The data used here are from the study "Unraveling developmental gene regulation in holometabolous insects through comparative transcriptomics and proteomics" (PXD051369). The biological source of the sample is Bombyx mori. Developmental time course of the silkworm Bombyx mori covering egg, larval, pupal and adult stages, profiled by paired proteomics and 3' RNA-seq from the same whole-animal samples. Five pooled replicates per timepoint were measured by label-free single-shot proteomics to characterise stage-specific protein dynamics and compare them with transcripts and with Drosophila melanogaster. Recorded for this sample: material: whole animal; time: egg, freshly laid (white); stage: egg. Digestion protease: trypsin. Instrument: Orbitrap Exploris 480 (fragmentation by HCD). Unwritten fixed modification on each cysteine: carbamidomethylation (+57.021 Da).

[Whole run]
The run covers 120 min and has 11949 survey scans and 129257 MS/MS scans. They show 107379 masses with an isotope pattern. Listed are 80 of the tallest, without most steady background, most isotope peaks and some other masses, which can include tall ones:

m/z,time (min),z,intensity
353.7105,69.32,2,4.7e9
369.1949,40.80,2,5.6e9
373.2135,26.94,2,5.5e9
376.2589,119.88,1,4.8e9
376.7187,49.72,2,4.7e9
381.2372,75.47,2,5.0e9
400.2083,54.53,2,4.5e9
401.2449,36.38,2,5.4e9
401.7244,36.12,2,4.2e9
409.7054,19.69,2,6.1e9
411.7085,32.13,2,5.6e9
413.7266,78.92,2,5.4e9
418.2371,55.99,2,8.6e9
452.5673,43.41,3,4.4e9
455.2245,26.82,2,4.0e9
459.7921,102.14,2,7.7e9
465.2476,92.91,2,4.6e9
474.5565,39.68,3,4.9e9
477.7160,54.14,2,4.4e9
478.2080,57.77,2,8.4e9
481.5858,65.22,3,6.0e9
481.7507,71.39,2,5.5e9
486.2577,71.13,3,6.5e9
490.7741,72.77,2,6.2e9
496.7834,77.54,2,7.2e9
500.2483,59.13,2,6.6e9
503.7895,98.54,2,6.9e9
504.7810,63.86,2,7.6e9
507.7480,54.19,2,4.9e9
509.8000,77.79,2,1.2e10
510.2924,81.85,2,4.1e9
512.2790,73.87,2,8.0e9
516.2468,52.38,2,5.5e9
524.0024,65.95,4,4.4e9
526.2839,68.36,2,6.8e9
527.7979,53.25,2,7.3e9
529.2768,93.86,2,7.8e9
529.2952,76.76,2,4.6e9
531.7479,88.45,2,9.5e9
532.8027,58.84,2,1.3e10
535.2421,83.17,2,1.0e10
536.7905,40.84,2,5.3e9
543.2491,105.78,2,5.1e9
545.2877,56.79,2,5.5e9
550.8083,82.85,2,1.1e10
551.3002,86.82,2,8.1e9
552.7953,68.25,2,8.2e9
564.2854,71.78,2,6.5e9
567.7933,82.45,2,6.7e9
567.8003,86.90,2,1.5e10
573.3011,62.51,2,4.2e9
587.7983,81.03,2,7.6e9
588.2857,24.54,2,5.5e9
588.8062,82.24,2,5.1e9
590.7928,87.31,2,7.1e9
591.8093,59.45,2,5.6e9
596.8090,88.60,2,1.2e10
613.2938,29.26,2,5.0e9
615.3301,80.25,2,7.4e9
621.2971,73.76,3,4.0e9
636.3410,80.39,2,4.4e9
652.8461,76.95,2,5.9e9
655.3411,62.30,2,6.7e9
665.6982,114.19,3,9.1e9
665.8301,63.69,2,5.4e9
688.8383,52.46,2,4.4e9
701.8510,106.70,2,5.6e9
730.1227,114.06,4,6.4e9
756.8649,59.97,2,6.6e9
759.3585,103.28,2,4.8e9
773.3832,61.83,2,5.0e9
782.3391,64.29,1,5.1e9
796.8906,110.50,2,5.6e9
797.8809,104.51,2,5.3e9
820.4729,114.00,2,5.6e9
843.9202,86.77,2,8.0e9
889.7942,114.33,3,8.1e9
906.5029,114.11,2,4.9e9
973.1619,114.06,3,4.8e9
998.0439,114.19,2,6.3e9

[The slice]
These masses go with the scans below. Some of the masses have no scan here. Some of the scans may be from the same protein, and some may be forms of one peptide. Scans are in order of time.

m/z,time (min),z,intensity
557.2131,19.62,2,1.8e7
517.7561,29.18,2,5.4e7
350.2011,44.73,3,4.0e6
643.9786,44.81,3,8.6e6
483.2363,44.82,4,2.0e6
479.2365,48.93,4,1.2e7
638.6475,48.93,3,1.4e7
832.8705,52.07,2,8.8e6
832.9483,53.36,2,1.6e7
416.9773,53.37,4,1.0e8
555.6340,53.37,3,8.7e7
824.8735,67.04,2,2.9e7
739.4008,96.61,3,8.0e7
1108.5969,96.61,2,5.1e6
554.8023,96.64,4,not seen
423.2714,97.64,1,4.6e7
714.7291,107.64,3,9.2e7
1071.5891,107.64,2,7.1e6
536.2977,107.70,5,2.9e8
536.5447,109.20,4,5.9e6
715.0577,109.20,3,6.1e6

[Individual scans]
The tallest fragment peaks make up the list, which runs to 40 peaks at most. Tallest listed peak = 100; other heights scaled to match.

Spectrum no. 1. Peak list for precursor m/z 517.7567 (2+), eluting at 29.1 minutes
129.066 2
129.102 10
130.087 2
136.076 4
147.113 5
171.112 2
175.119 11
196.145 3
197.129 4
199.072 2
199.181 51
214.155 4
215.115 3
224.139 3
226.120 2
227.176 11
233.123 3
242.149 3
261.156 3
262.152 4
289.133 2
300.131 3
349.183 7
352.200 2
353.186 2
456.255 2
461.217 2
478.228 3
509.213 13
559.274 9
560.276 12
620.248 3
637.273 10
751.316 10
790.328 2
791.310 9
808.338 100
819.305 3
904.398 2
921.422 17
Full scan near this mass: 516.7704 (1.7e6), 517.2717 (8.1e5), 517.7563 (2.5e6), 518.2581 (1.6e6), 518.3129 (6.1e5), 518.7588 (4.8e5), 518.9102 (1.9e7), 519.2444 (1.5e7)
Likeliest peptide: LLGNQCSSR (confidence 99%)
Source protein: Gephyrin (BmGphn, A0A2Z6BY24)
Explained peaks: 175.119 y1 | 262.152 y2 | 349.183 y3 | 509.213 y4 | 637.273 y5 | 751.316 y6 | 808.338 y7 | 921.422 y8 | 461.217 y8^2 | 227.176 b2 | 620.248 y5-17 | 790.328 y7-18 | 791.310 y7-17 | 904.398 y8-17 | 199.181 a2 | 171.112 LG internal | 300.131 GNQ internal

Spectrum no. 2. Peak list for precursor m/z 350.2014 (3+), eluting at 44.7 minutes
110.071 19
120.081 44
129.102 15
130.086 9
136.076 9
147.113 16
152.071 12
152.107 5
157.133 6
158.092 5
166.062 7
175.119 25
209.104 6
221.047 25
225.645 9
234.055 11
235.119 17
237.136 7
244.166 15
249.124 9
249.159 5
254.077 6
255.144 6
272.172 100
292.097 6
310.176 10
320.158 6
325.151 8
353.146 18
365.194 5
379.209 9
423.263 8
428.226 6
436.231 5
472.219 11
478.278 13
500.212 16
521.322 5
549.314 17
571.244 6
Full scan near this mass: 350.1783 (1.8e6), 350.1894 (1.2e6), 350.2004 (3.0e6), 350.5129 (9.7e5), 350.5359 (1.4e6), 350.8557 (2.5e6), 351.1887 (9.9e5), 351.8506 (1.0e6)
Likeliest peptide: LAHGVALDPR (confidence 99%)
Source protein: Gephyrin (BmGphn, A0A2Z6BY24)
Explained peaks: 175.119 y1 | 272.172 y2 | 379.209 b4 | 478.278 b5 | 549.314 b6 | 158.092 y1-17 | 255.144 y2-17 | 157.133 a2 | 521.322 a6 | 365.194 AHGV internal | 110.071 H immonium

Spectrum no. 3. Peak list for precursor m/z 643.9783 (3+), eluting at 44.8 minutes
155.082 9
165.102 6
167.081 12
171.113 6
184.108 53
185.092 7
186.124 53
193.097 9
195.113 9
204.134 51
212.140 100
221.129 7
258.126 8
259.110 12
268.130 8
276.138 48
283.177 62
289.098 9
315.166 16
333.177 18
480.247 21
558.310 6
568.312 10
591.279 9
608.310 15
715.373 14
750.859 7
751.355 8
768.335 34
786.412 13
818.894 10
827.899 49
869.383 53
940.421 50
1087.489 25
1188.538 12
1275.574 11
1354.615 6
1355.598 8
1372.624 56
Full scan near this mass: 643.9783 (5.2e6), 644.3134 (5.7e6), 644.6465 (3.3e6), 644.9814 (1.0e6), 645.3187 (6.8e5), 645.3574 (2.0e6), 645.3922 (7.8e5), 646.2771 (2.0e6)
Likeliest peptide: M[+15.9949]KPGKPSTFATCQFEGK (confidence 99%)
Source protein: Gephyrin (BmGphn, A0A2Z6BY24)
Explained peaks: 204.134 y2 | 333.177 y3 | 480.247 y4 | 608.310 y5 | 768.335 y6 | 869.383 y7 | 940.421 y8 | 1087.489 y9 | 1188.538 y10 | 1275.574 y11 | 1372.624 y12 | 750.859 y13^2 | 827.899 y15^2 | 276.138 b2 | 558.310 b5 | 186.124 y2-18 | 315.166 y3-18 | 591.279 y5-17 | 1354.615 y12-18 | 1355.598 y12-17 | 818.894 y15-18^2 | 212.140 b2-64 | 258.126 b2-18 | 259.110 b2-17 | 155.082 PG internal | 167.081 PS-18 internal | 185.092 PS internal | 283.177 KPG internal | 289.098 CQ internal | 568.312 PGKPST internal | 751.355 y13^2 M+1

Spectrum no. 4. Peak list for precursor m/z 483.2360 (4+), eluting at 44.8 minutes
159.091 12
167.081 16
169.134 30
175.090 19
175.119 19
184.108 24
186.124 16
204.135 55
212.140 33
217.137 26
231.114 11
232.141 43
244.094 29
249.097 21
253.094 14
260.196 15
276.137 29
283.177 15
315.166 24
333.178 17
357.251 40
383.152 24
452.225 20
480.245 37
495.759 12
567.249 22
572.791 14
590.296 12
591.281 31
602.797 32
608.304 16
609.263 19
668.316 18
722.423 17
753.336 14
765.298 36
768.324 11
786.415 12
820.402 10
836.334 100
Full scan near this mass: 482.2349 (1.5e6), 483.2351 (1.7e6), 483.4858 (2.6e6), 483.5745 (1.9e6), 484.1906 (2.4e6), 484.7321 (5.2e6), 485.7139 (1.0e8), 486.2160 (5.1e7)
Same neutral mass as scan 3, at another charge and at about the same time. Shared peaks include scan 3's b2, y2, y3, y4 and y5.
Likeliest peptide: M[+15.9949]KPGKPSTFATCQFEGK (confidence 90%)
Source protein: Gephyrin (BmGphn, A0A2Z6BY24)
Explained peaks: 204.135 y2 | 333.178 y3 | 480.245 y4 | 608.304 y5 | 276.137 b2 | 495.759 b9^2 | 186.124 y2-18 | 315.166 y3-18 | 590.296 y5-18 | 591.281 y5-17 | 212.140 b2-64 | 572.791 b11-18^2 | 283.177 KPG internal

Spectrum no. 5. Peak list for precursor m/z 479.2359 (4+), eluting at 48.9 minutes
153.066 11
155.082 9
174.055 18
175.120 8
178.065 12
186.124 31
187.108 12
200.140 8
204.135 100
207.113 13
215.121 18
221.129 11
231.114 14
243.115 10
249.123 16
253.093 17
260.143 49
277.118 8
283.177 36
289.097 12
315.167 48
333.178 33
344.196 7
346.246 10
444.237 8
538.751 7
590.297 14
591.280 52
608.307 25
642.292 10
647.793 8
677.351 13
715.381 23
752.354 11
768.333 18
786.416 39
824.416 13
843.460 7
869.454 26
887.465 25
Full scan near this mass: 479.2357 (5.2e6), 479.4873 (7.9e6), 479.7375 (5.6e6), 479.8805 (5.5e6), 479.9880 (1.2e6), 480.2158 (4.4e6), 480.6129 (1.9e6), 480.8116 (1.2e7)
Against scan 3, the neutral mass is about 16.00 Da lighter. Recurring here: scan 3's y2, y3, y5 and y6. Moved by the same mass: scan 3's b2 to 260.143.
Likeliest peptide: MKPGKPSTFATCQFEGK (confidence 90%)
Source protein: Gephyrin (BmGphn, A0A2Z6BY24)
Explained peaks: 204.135 y2 | 333.178 y3 | 608.307 y5 | 768.333 y6 | 260.143 b2 | 186.124 y2-18 | 187.108 y2-17 | 315.167 y3-18 | 590.297 y5-18 | 591.280 y5-17 | 243.115 b2-17 | 155.082 PG internal | 221.129 TF-28 internal | 231.114 TF-18 internal | 249.123 TF internal | 277.118 FE internal | 283.177 KPG internal | 289.097 CQ internal

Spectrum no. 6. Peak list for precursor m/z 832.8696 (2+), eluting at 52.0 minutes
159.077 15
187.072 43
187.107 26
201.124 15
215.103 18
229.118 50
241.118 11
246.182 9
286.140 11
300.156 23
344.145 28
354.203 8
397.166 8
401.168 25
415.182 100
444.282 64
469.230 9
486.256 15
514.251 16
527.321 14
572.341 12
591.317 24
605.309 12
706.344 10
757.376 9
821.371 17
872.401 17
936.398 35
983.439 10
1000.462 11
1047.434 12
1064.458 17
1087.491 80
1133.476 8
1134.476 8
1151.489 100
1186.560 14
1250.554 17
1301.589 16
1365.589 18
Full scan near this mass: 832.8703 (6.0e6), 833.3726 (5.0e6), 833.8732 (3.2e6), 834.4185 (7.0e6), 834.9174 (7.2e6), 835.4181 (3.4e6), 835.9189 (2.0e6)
Likeliest peptide: ADIDVSQDDDM[+15.9949]PTVK (confidence 99%)
Source protein: Gephyrin (BmGphn, A0A2Z6BY24)
Explained peaks: 246.182 y2 | 444.282 y4 | 591.317 y5 | 706.344 y6 | 821.371 y7 | 936.398 y8 | 1064.458 y9 | 1151.489 y10 | 1250.554 y11 | 1365.589 y12 | 187.072 b2 | 300.156 b3 | 415.182 b4 | 514.251 b5 | 527.321 y5-64 | 757.376 y7-64 | 872.401 y8-64 | 1000.462 y9-64 | 1047.434 y9-17 | 1087.491 y10-64 | 1133.476 y10-18 | 1186.560 y11-64 | 1301.589 y12-64 | 159.077 a2 | 486.256 a5 | 187.107 VS internal | 201.124 TV internal | 215.103 DV internal | 229.118 DI internal | 344.145 DID internal | 1134.476 y10-18 M+1

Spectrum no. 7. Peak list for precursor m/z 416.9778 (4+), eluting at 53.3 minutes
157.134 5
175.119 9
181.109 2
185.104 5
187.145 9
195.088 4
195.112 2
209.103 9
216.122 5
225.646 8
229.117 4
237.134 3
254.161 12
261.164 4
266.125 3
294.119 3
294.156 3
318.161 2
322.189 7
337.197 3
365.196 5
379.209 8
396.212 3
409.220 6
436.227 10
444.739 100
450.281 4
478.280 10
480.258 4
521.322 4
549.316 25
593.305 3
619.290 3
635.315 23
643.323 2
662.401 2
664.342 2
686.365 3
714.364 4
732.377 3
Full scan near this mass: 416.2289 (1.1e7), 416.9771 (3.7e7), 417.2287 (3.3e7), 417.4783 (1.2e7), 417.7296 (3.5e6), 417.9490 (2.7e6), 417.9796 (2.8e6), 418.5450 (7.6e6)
Compared with scan 2, the neutral mass is about 616.30 Da heavier. The peaks in common include that scan's b4, b5, b6 and y1.
Likeliest peptide: LAHGVALDPRPEYAR (confidence 99%)
Source protein: Gephyrin (BmGphn, A0A2Z6BY24)
Explained peaks: 175.119 y1 | 409.220 y3 | 635.315 y5 | 318.161 y5^2 | 396.212 y6^2 | 444.739 y7^2 | 322.189 b3 | 379.209 b4 | 478.280 b5 | 549.316 b6 | 662.401 b7 | 436.227 y7-17^2 | 732.377 y13-17^2 | 157.134 a2 | 450.281 a5 | 521.322 a6 | 181.109 AH-28 internal | 195.088 HG internal | 209.103 AH internal | 229.117 LD internal | 254.161 PR internal | 266.125 AHG internal | 294.156 HGV internal | 365.196 AHGV internal | 480.258 PRPE internal | 643.323 PRPEY internal

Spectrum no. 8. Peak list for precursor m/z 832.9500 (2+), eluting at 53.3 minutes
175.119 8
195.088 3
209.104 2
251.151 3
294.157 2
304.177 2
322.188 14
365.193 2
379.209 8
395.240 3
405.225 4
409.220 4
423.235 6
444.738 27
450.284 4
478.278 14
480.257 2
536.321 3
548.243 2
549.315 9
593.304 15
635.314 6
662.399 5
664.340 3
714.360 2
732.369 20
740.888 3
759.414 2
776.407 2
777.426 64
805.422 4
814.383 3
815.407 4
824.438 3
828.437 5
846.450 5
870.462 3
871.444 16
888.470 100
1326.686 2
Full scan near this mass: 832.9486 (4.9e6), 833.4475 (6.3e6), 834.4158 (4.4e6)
Same neutral mass as scan 7, at another charge and at about the same time. Shared peaks include scan 7's b4, b5, b6, b7, y1, y3, y5 and y7^2.
Likeliest peptide: LAHGVALDPRPEYAR (confidence 99%)
Source protein: Gephyrin (BmGphn, A0A2Z6BY24)
Explained peaks: 175.119 y1 | 409.220 y3 | 635.314 y5 | 888.470 y7 | 444.738 y7^2 | 740.888 y13^2 | 776.407 y14^2 | 322.188 b3 | 379.209 b4 | 478.278 b5 | 549.315 b6 | 662.399 b7 | 777.426 b8 | 870.462 y7-18 | 871.444 y7-17 | 1326.686 y12-17 | 732.369 y13-17^2 | 304.177 b3-18 | 759.414 b8-18 | 450.284 a5 | 824.438 p-17^2 | 195.088 HG internal | 209.104 AH internal | 294.157 HGV internal | 365.193 AHGV internal | 480.257 PRPE internal | 714.360 PRPEYA internal

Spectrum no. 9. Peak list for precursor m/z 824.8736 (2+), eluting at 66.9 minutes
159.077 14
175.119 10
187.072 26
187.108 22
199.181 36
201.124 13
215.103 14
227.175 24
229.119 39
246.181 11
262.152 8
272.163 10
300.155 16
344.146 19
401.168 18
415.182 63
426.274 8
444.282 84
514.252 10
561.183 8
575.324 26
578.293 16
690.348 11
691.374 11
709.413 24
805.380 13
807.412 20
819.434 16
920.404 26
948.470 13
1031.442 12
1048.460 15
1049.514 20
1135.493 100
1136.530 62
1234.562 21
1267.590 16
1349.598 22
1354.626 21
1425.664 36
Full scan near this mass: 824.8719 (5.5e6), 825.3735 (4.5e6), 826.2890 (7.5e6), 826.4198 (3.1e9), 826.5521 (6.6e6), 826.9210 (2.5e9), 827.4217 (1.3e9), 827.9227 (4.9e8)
Against scan 6, the neutral mass is about 15.99 Da lighter. Shared peaks include scan 6's b2, b3, b4, b5, y2 and y4. Moved by the same mass: scan 6's y5 to 575.324, y6 to 690.348, y7 to 805.380, y8 to 920.404, y9 to 1048.460.
Likeliest peptide: ADIDVSQDDDMPTVK (confidence 99%)
Source protein: Gephyrin (BmGphn, A0A2Z6BY24)
Explained peaks: 246.181 y2 | 444.282 y4 | 575.324 y5 | 690.348 y6 | 805.380 y7 | 920.404 y8 | 1048.460 y9 | 1135.493 y10 | 1234.562 y11 | 1349.598 y12 | 187.072 b2 | 300.155 b3 | 415.182 b4 | 514.252 b5 | 426.274 y4-18 | 1031.442 y9-17 | 159.077 a2 | 272.163 a3 | 187.108 VS internal | 201.124 TV internal | 215.103 DV internal | 229.119 DI internal | 344.146 DID internal

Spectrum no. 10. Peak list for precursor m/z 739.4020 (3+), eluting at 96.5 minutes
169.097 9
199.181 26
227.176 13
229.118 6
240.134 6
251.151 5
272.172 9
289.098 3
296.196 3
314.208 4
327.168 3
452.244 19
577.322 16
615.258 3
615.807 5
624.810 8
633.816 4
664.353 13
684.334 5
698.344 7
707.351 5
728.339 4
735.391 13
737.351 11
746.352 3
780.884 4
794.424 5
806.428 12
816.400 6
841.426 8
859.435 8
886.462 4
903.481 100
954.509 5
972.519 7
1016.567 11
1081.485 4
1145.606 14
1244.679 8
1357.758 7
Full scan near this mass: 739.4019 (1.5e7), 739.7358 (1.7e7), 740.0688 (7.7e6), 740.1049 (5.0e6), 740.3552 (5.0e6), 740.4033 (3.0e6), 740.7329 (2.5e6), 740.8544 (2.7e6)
Likeliest peptide: LLSACGASVLVELPAASPAHPR (confidence 99%)
Source protein: Gephyrin (BmGphn, A0A2Z6BY24)
Explained peaks: 272.172 y2 | 577.322 y5 | 664.353 y6 | 735.391 y7 | 806.428 y8 | 903.481 y9 | 452.244 y9^2 | 1016.567 y10 | 1145.606 y11 | 1244.679 y12 | 1357.758 y13 | 227.176 b2 | 314.208 b3 | 859.435 b9 | 972.519 b10 | 886.462 y9-17 | 296.196 b3-18 | 841.426 b9-18 | 954.509 b10-18 | 199.181 a2 | 169.097 PA internal | 229.118 VE internal | 240.134 PAA internal | 289.098 ACG internal | 327.168 PAAS internal

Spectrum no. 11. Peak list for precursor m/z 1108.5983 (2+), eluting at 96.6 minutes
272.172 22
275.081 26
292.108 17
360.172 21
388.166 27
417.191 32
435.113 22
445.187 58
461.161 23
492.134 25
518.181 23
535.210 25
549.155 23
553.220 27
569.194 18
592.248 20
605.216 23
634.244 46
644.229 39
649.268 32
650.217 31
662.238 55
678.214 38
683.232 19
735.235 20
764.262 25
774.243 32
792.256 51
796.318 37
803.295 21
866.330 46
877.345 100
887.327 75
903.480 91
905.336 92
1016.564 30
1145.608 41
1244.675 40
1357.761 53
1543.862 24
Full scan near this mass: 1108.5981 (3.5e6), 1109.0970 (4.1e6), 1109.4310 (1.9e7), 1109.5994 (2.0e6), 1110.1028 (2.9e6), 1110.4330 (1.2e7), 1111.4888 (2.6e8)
Same neutral mass as scan 10, in a different charge state and at about the same time. The peaks in common include scan 10's y2, y9, y10, y11, y12 and y13.
Likeliest peptide: LLSACGASVLVELPAASPAHPR (confidence 90%)
Source protein: Gephyrin (BmGphn, A0A2Z6BY24)
Explained peaks: 272.172 y2 | 903.480 y9 | 1016.564 y10 | 1145.608 y11 | 1244.675 y12 | 1357.761 y13 | 1543.862 y15

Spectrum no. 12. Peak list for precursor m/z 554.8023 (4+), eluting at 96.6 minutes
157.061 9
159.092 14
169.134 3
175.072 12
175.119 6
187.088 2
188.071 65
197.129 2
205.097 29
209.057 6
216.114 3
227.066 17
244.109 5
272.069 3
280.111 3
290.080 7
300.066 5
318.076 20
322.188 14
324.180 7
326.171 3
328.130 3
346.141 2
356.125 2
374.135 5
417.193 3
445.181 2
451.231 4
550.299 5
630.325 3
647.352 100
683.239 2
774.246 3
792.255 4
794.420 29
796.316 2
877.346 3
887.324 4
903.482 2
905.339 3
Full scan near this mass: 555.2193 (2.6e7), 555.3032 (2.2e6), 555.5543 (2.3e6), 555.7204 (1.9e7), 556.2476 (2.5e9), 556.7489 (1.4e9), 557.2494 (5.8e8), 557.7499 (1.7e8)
Likeliest peptide: LLSACGASVLVELPAASPAHPR (confidence 60%)
Source protein: Gephyrin (BmGphn, A0A2Z6BY24), if the peptide is right
Explained peaks: 175.119 y1 | 903.482 y9 | 550.299 p-18^4

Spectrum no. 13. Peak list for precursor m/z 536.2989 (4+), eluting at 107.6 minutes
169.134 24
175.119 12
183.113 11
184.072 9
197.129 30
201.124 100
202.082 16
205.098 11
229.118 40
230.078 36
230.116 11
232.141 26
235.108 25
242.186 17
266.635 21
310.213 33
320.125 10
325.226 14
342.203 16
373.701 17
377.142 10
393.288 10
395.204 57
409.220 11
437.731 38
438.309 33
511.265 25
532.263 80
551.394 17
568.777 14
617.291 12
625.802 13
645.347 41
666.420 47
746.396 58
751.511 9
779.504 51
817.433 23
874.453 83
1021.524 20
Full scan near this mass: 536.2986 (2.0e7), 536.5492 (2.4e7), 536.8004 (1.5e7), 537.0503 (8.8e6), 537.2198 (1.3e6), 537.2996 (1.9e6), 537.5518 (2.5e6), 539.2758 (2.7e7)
Likeliest peptide: DLLKPVLLNDFGATLHYGR (confidence 99%)
Source protein: Gephyrin (BmGphn, A0A2Z6BY24)
Explained peaks: 175.119 y1 | 232.141 y2 | 395.204 y3 | 532.263 y4 | 266.635 y4^2 | 645.347 y5 | 746.396 y6 | 373.701 y6^2 | 817.433 y7 | 409.220 y7^2 | 874.453 y8 | 437.731 y8^2 | 1021.524 y9 | 511.265 y9^2 | 568.777 y10^2 | 625.802 y11^2 | 229.118 b2 | 342.203 b3 | 666.420 b6 | 779.504 b7 | 617.291 y11-17^2 | 201.124 a2 | 751.511 a7 | 169.134 PV-28 internal | 197.129 PV internal | 202.082 ND-28 internal | 205.098 FG internal | 230.078 ND internal | 230.116 GAT internal | 242.186 LK internal | 310.213 PVL internal | 320.125 DFG internal | 325.226 KPV internal | 438.309 LKPV internal

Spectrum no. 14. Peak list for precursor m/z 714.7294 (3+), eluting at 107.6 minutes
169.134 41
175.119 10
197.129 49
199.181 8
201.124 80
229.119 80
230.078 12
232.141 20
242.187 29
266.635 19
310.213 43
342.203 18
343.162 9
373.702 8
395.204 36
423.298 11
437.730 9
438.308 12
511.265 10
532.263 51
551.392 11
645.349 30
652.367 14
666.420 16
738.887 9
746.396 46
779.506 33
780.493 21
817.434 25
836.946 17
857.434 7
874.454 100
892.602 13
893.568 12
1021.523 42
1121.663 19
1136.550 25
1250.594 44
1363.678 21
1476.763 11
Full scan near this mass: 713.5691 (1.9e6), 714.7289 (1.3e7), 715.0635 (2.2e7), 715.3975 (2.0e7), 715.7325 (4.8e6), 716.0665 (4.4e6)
Same neutral mass as scan 13, in a different charge state and at about the same time. The peaks in common include scan 13's y5, y6, y6^2, y7, y8, y8^2, y9 and y9^2.
Likeliest peptide: DLLKPVLLNDFGATLHYGR (confidence 99%)
Source protein: Gephyrin (BmGphn, A0A2Z6BY24)
Explained peaks: 175.119 y1 | 232.141 y2 | 395.204 y3 | 532.263 y4 | 266.635 y4^2 | 645.349 y5 | 746.396 y6 | 373.702 y6^2 | 817.434 y7 | 874.454 y8 | 437.730 y8^2 | 1021.523 y9 | 511.265 y9^2 | 1136.550 y10 | 1250.594 y11 | 1363.678 y12 | 1476.763 y13 | 738.887 y13^2 | 836.946 y15^2 | 229.119 b2 | 342.203 b3 | 666.420 b6 | 779.506 b7 | 1121.663 b10 | 857.434 y8-17 | 201.124 a2 | 169.134 PV-28 internal | 197.129 PV internal | 230.078 ND internal | 242.187 LK internal | 310.213 PVL internal | 343.162 LND internal | 423.298 PVLL internal | 438.308 LKPV internal | 652.367 PVLLND internal

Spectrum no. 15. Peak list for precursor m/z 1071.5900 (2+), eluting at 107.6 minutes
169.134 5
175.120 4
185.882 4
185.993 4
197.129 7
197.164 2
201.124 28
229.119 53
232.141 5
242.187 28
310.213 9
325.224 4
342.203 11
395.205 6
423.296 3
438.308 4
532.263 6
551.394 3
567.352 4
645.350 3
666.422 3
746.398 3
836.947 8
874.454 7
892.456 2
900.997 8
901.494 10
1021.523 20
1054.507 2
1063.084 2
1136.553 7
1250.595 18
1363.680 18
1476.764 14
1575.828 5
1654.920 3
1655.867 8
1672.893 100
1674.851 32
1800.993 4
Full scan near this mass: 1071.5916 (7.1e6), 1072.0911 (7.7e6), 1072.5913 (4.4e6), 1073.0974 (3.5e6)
The same neutral mass as scan 14, in a different charge state and at about the same time. Shared peaks include scan 14's y6, y8, y9, y10, y11, y12, y13 and y15^2.
Likeliest peptide: DLLKPVLLNDFGATLHYGR (confidence 99%)
Source protein: Gephyrin (BmGphn, A0A2Z6BY24)
Explained peaks: 175.120 y1 | 232.141 y2 | 395.205 y3 | 532.263 y4 | 645.350 y5 | 746.398 y6 | 874.454 y8 | 1021.523 y9 | 1136.553 y10 | 1250.595 y11 | 1363.680 y12 | 1476.764 y13 | 1575.828 y14 | 1672.893 y15 | 836.947 y15^2 | 1800.993 y16 | 900.997 y16^2 | 229.119 b2 | 342.203 b3 | 567.352 b5 | 666.422 b6 | 1655.867 y15-17 | 201.124 a2 | 1063.084 p-17^2 | 169.134 PV-28 internal | 197.129 PV internal | 242.187 LK internal | 310.213 PVL internal | 325.224 KPV internal | 423.296 PVLL internal | 438.308 LKPV internal | 901.494 y16^2 M+1

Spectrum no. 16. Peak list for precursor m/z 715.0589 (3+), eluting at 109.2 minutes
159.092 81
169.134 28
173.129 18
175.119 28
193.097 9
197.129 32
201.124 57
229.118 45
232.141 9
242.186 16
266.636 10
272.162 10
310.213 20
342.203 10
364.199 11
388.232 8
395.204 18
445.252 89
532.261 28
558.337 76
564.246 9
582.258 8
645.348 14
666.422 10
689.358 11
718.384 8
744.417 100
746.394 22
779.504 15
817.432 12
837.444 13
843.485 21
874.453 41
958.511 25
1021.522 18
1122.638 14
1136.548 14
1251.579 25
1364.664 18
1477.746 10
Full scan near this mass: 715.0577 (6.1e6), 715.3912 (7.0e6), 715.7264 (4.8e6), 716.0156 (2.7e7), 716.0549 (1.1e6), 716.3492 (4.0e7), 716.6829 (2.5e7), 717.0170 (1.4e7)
Against scan 13, this peptide measures about 0.99 Da heavier. Recurring here: that scan's y3, y4, y4^2, y5, y6, y7, y8 and y9.
Likeliest peptide: DLLKPVLLN[+0.9840]DFGATLHYGR (confidence 99%)
Source protein: Gephyrin (BmGphn, A0A2Z6BY24)
Explained peaks: 175.119 y1 | 232.141 y2 | 395.204 y3 | 532.261 y4 | 266.636 y4^2 | 645.348 y5 | 746.394 y6 | 817.432 y7 | 874.453 y8 | 1021.522 y9 | 1136.548 y10 | 1251.579 y11 | 1364.664 y12 | 1477.746 y13 | 837.444 y15^2 | 229.118 b2 | 342.203 b3 | 666.422 b6 | 779.504 b7 | 1122.638 b10 | 201.124 a2 | 169.134 PV-28 internal | 197.129 PV internal | 242.186 LK internal | 310.213 PVL internal

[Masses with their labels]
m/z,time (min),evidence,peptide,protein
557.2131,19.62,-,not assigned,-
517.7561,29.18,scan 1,LLGNQCSSR,BmGphn
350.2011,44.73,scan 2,LAHGVALDPR,BmGphn
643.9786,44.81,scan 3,M[+15.9949]KPGKPSTFATCQFEGK,BmGphn
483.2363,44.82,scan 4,M[+15.9949]KPGKPSTFATCQFEGK,BmGphn
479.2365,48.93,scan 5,MKPGKPSTFATCQFEGK,BmGphn
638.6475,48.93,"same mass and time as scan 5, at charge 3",MKPGKPSTFATCQFEGK,BmGphn
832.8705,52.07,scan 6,ADIDVSQDDDM[+15.9949]PTVK,BmGphn
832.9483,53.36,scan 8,LAHGVALDPRPEYAR,BmGphn
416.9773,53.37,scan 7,LAHGVALDPRPEYAR,BmGphn
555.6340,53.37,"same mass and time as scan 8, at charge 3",LAHGVALDPRPEYAR,BmGphn
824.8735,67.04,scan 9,ADIDVSQDDDMPTVK,BmGphn
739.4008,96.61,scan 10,LLSACGASVLVELPAASPAHPR,BmGphn
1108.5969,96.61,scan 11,LLSACGASVLVELPAASPAHPR,BmGphn
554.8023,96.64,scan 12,LLSACGASVLVELPAASPAHPR (uncertain),"BmGphn, if the peptide is right"
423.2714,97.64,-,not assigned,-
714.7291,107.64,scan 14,DLLKPVLLNDFGATLHYGR,BmGphn
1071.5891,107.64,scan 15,DLLKPVLLNDFGATLHYGR,BmGphn
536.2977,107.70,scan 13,DLLKPVLLNDFGATLHYGR,BmGphn
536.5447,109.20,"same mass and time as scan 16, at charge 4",DLLKPVLLN[+0.9840]DFGATLHYGR,BmGphn
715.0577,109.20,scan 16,DLLKPVLLN[+0.9840]DFGATLHYGR,BmGphn

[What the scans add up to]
- Scans 1, 2, 3, 4, 5, 6, 7, 8, 9, 10, 11, 13, 14, 15 and 16: 7 peptides of Gephyrin (BmGphn, A0A2Z6BY24). These scans cover residues 456-474, 477-493 and 536-596 of its 616 residues. Scan 12 may belong here too.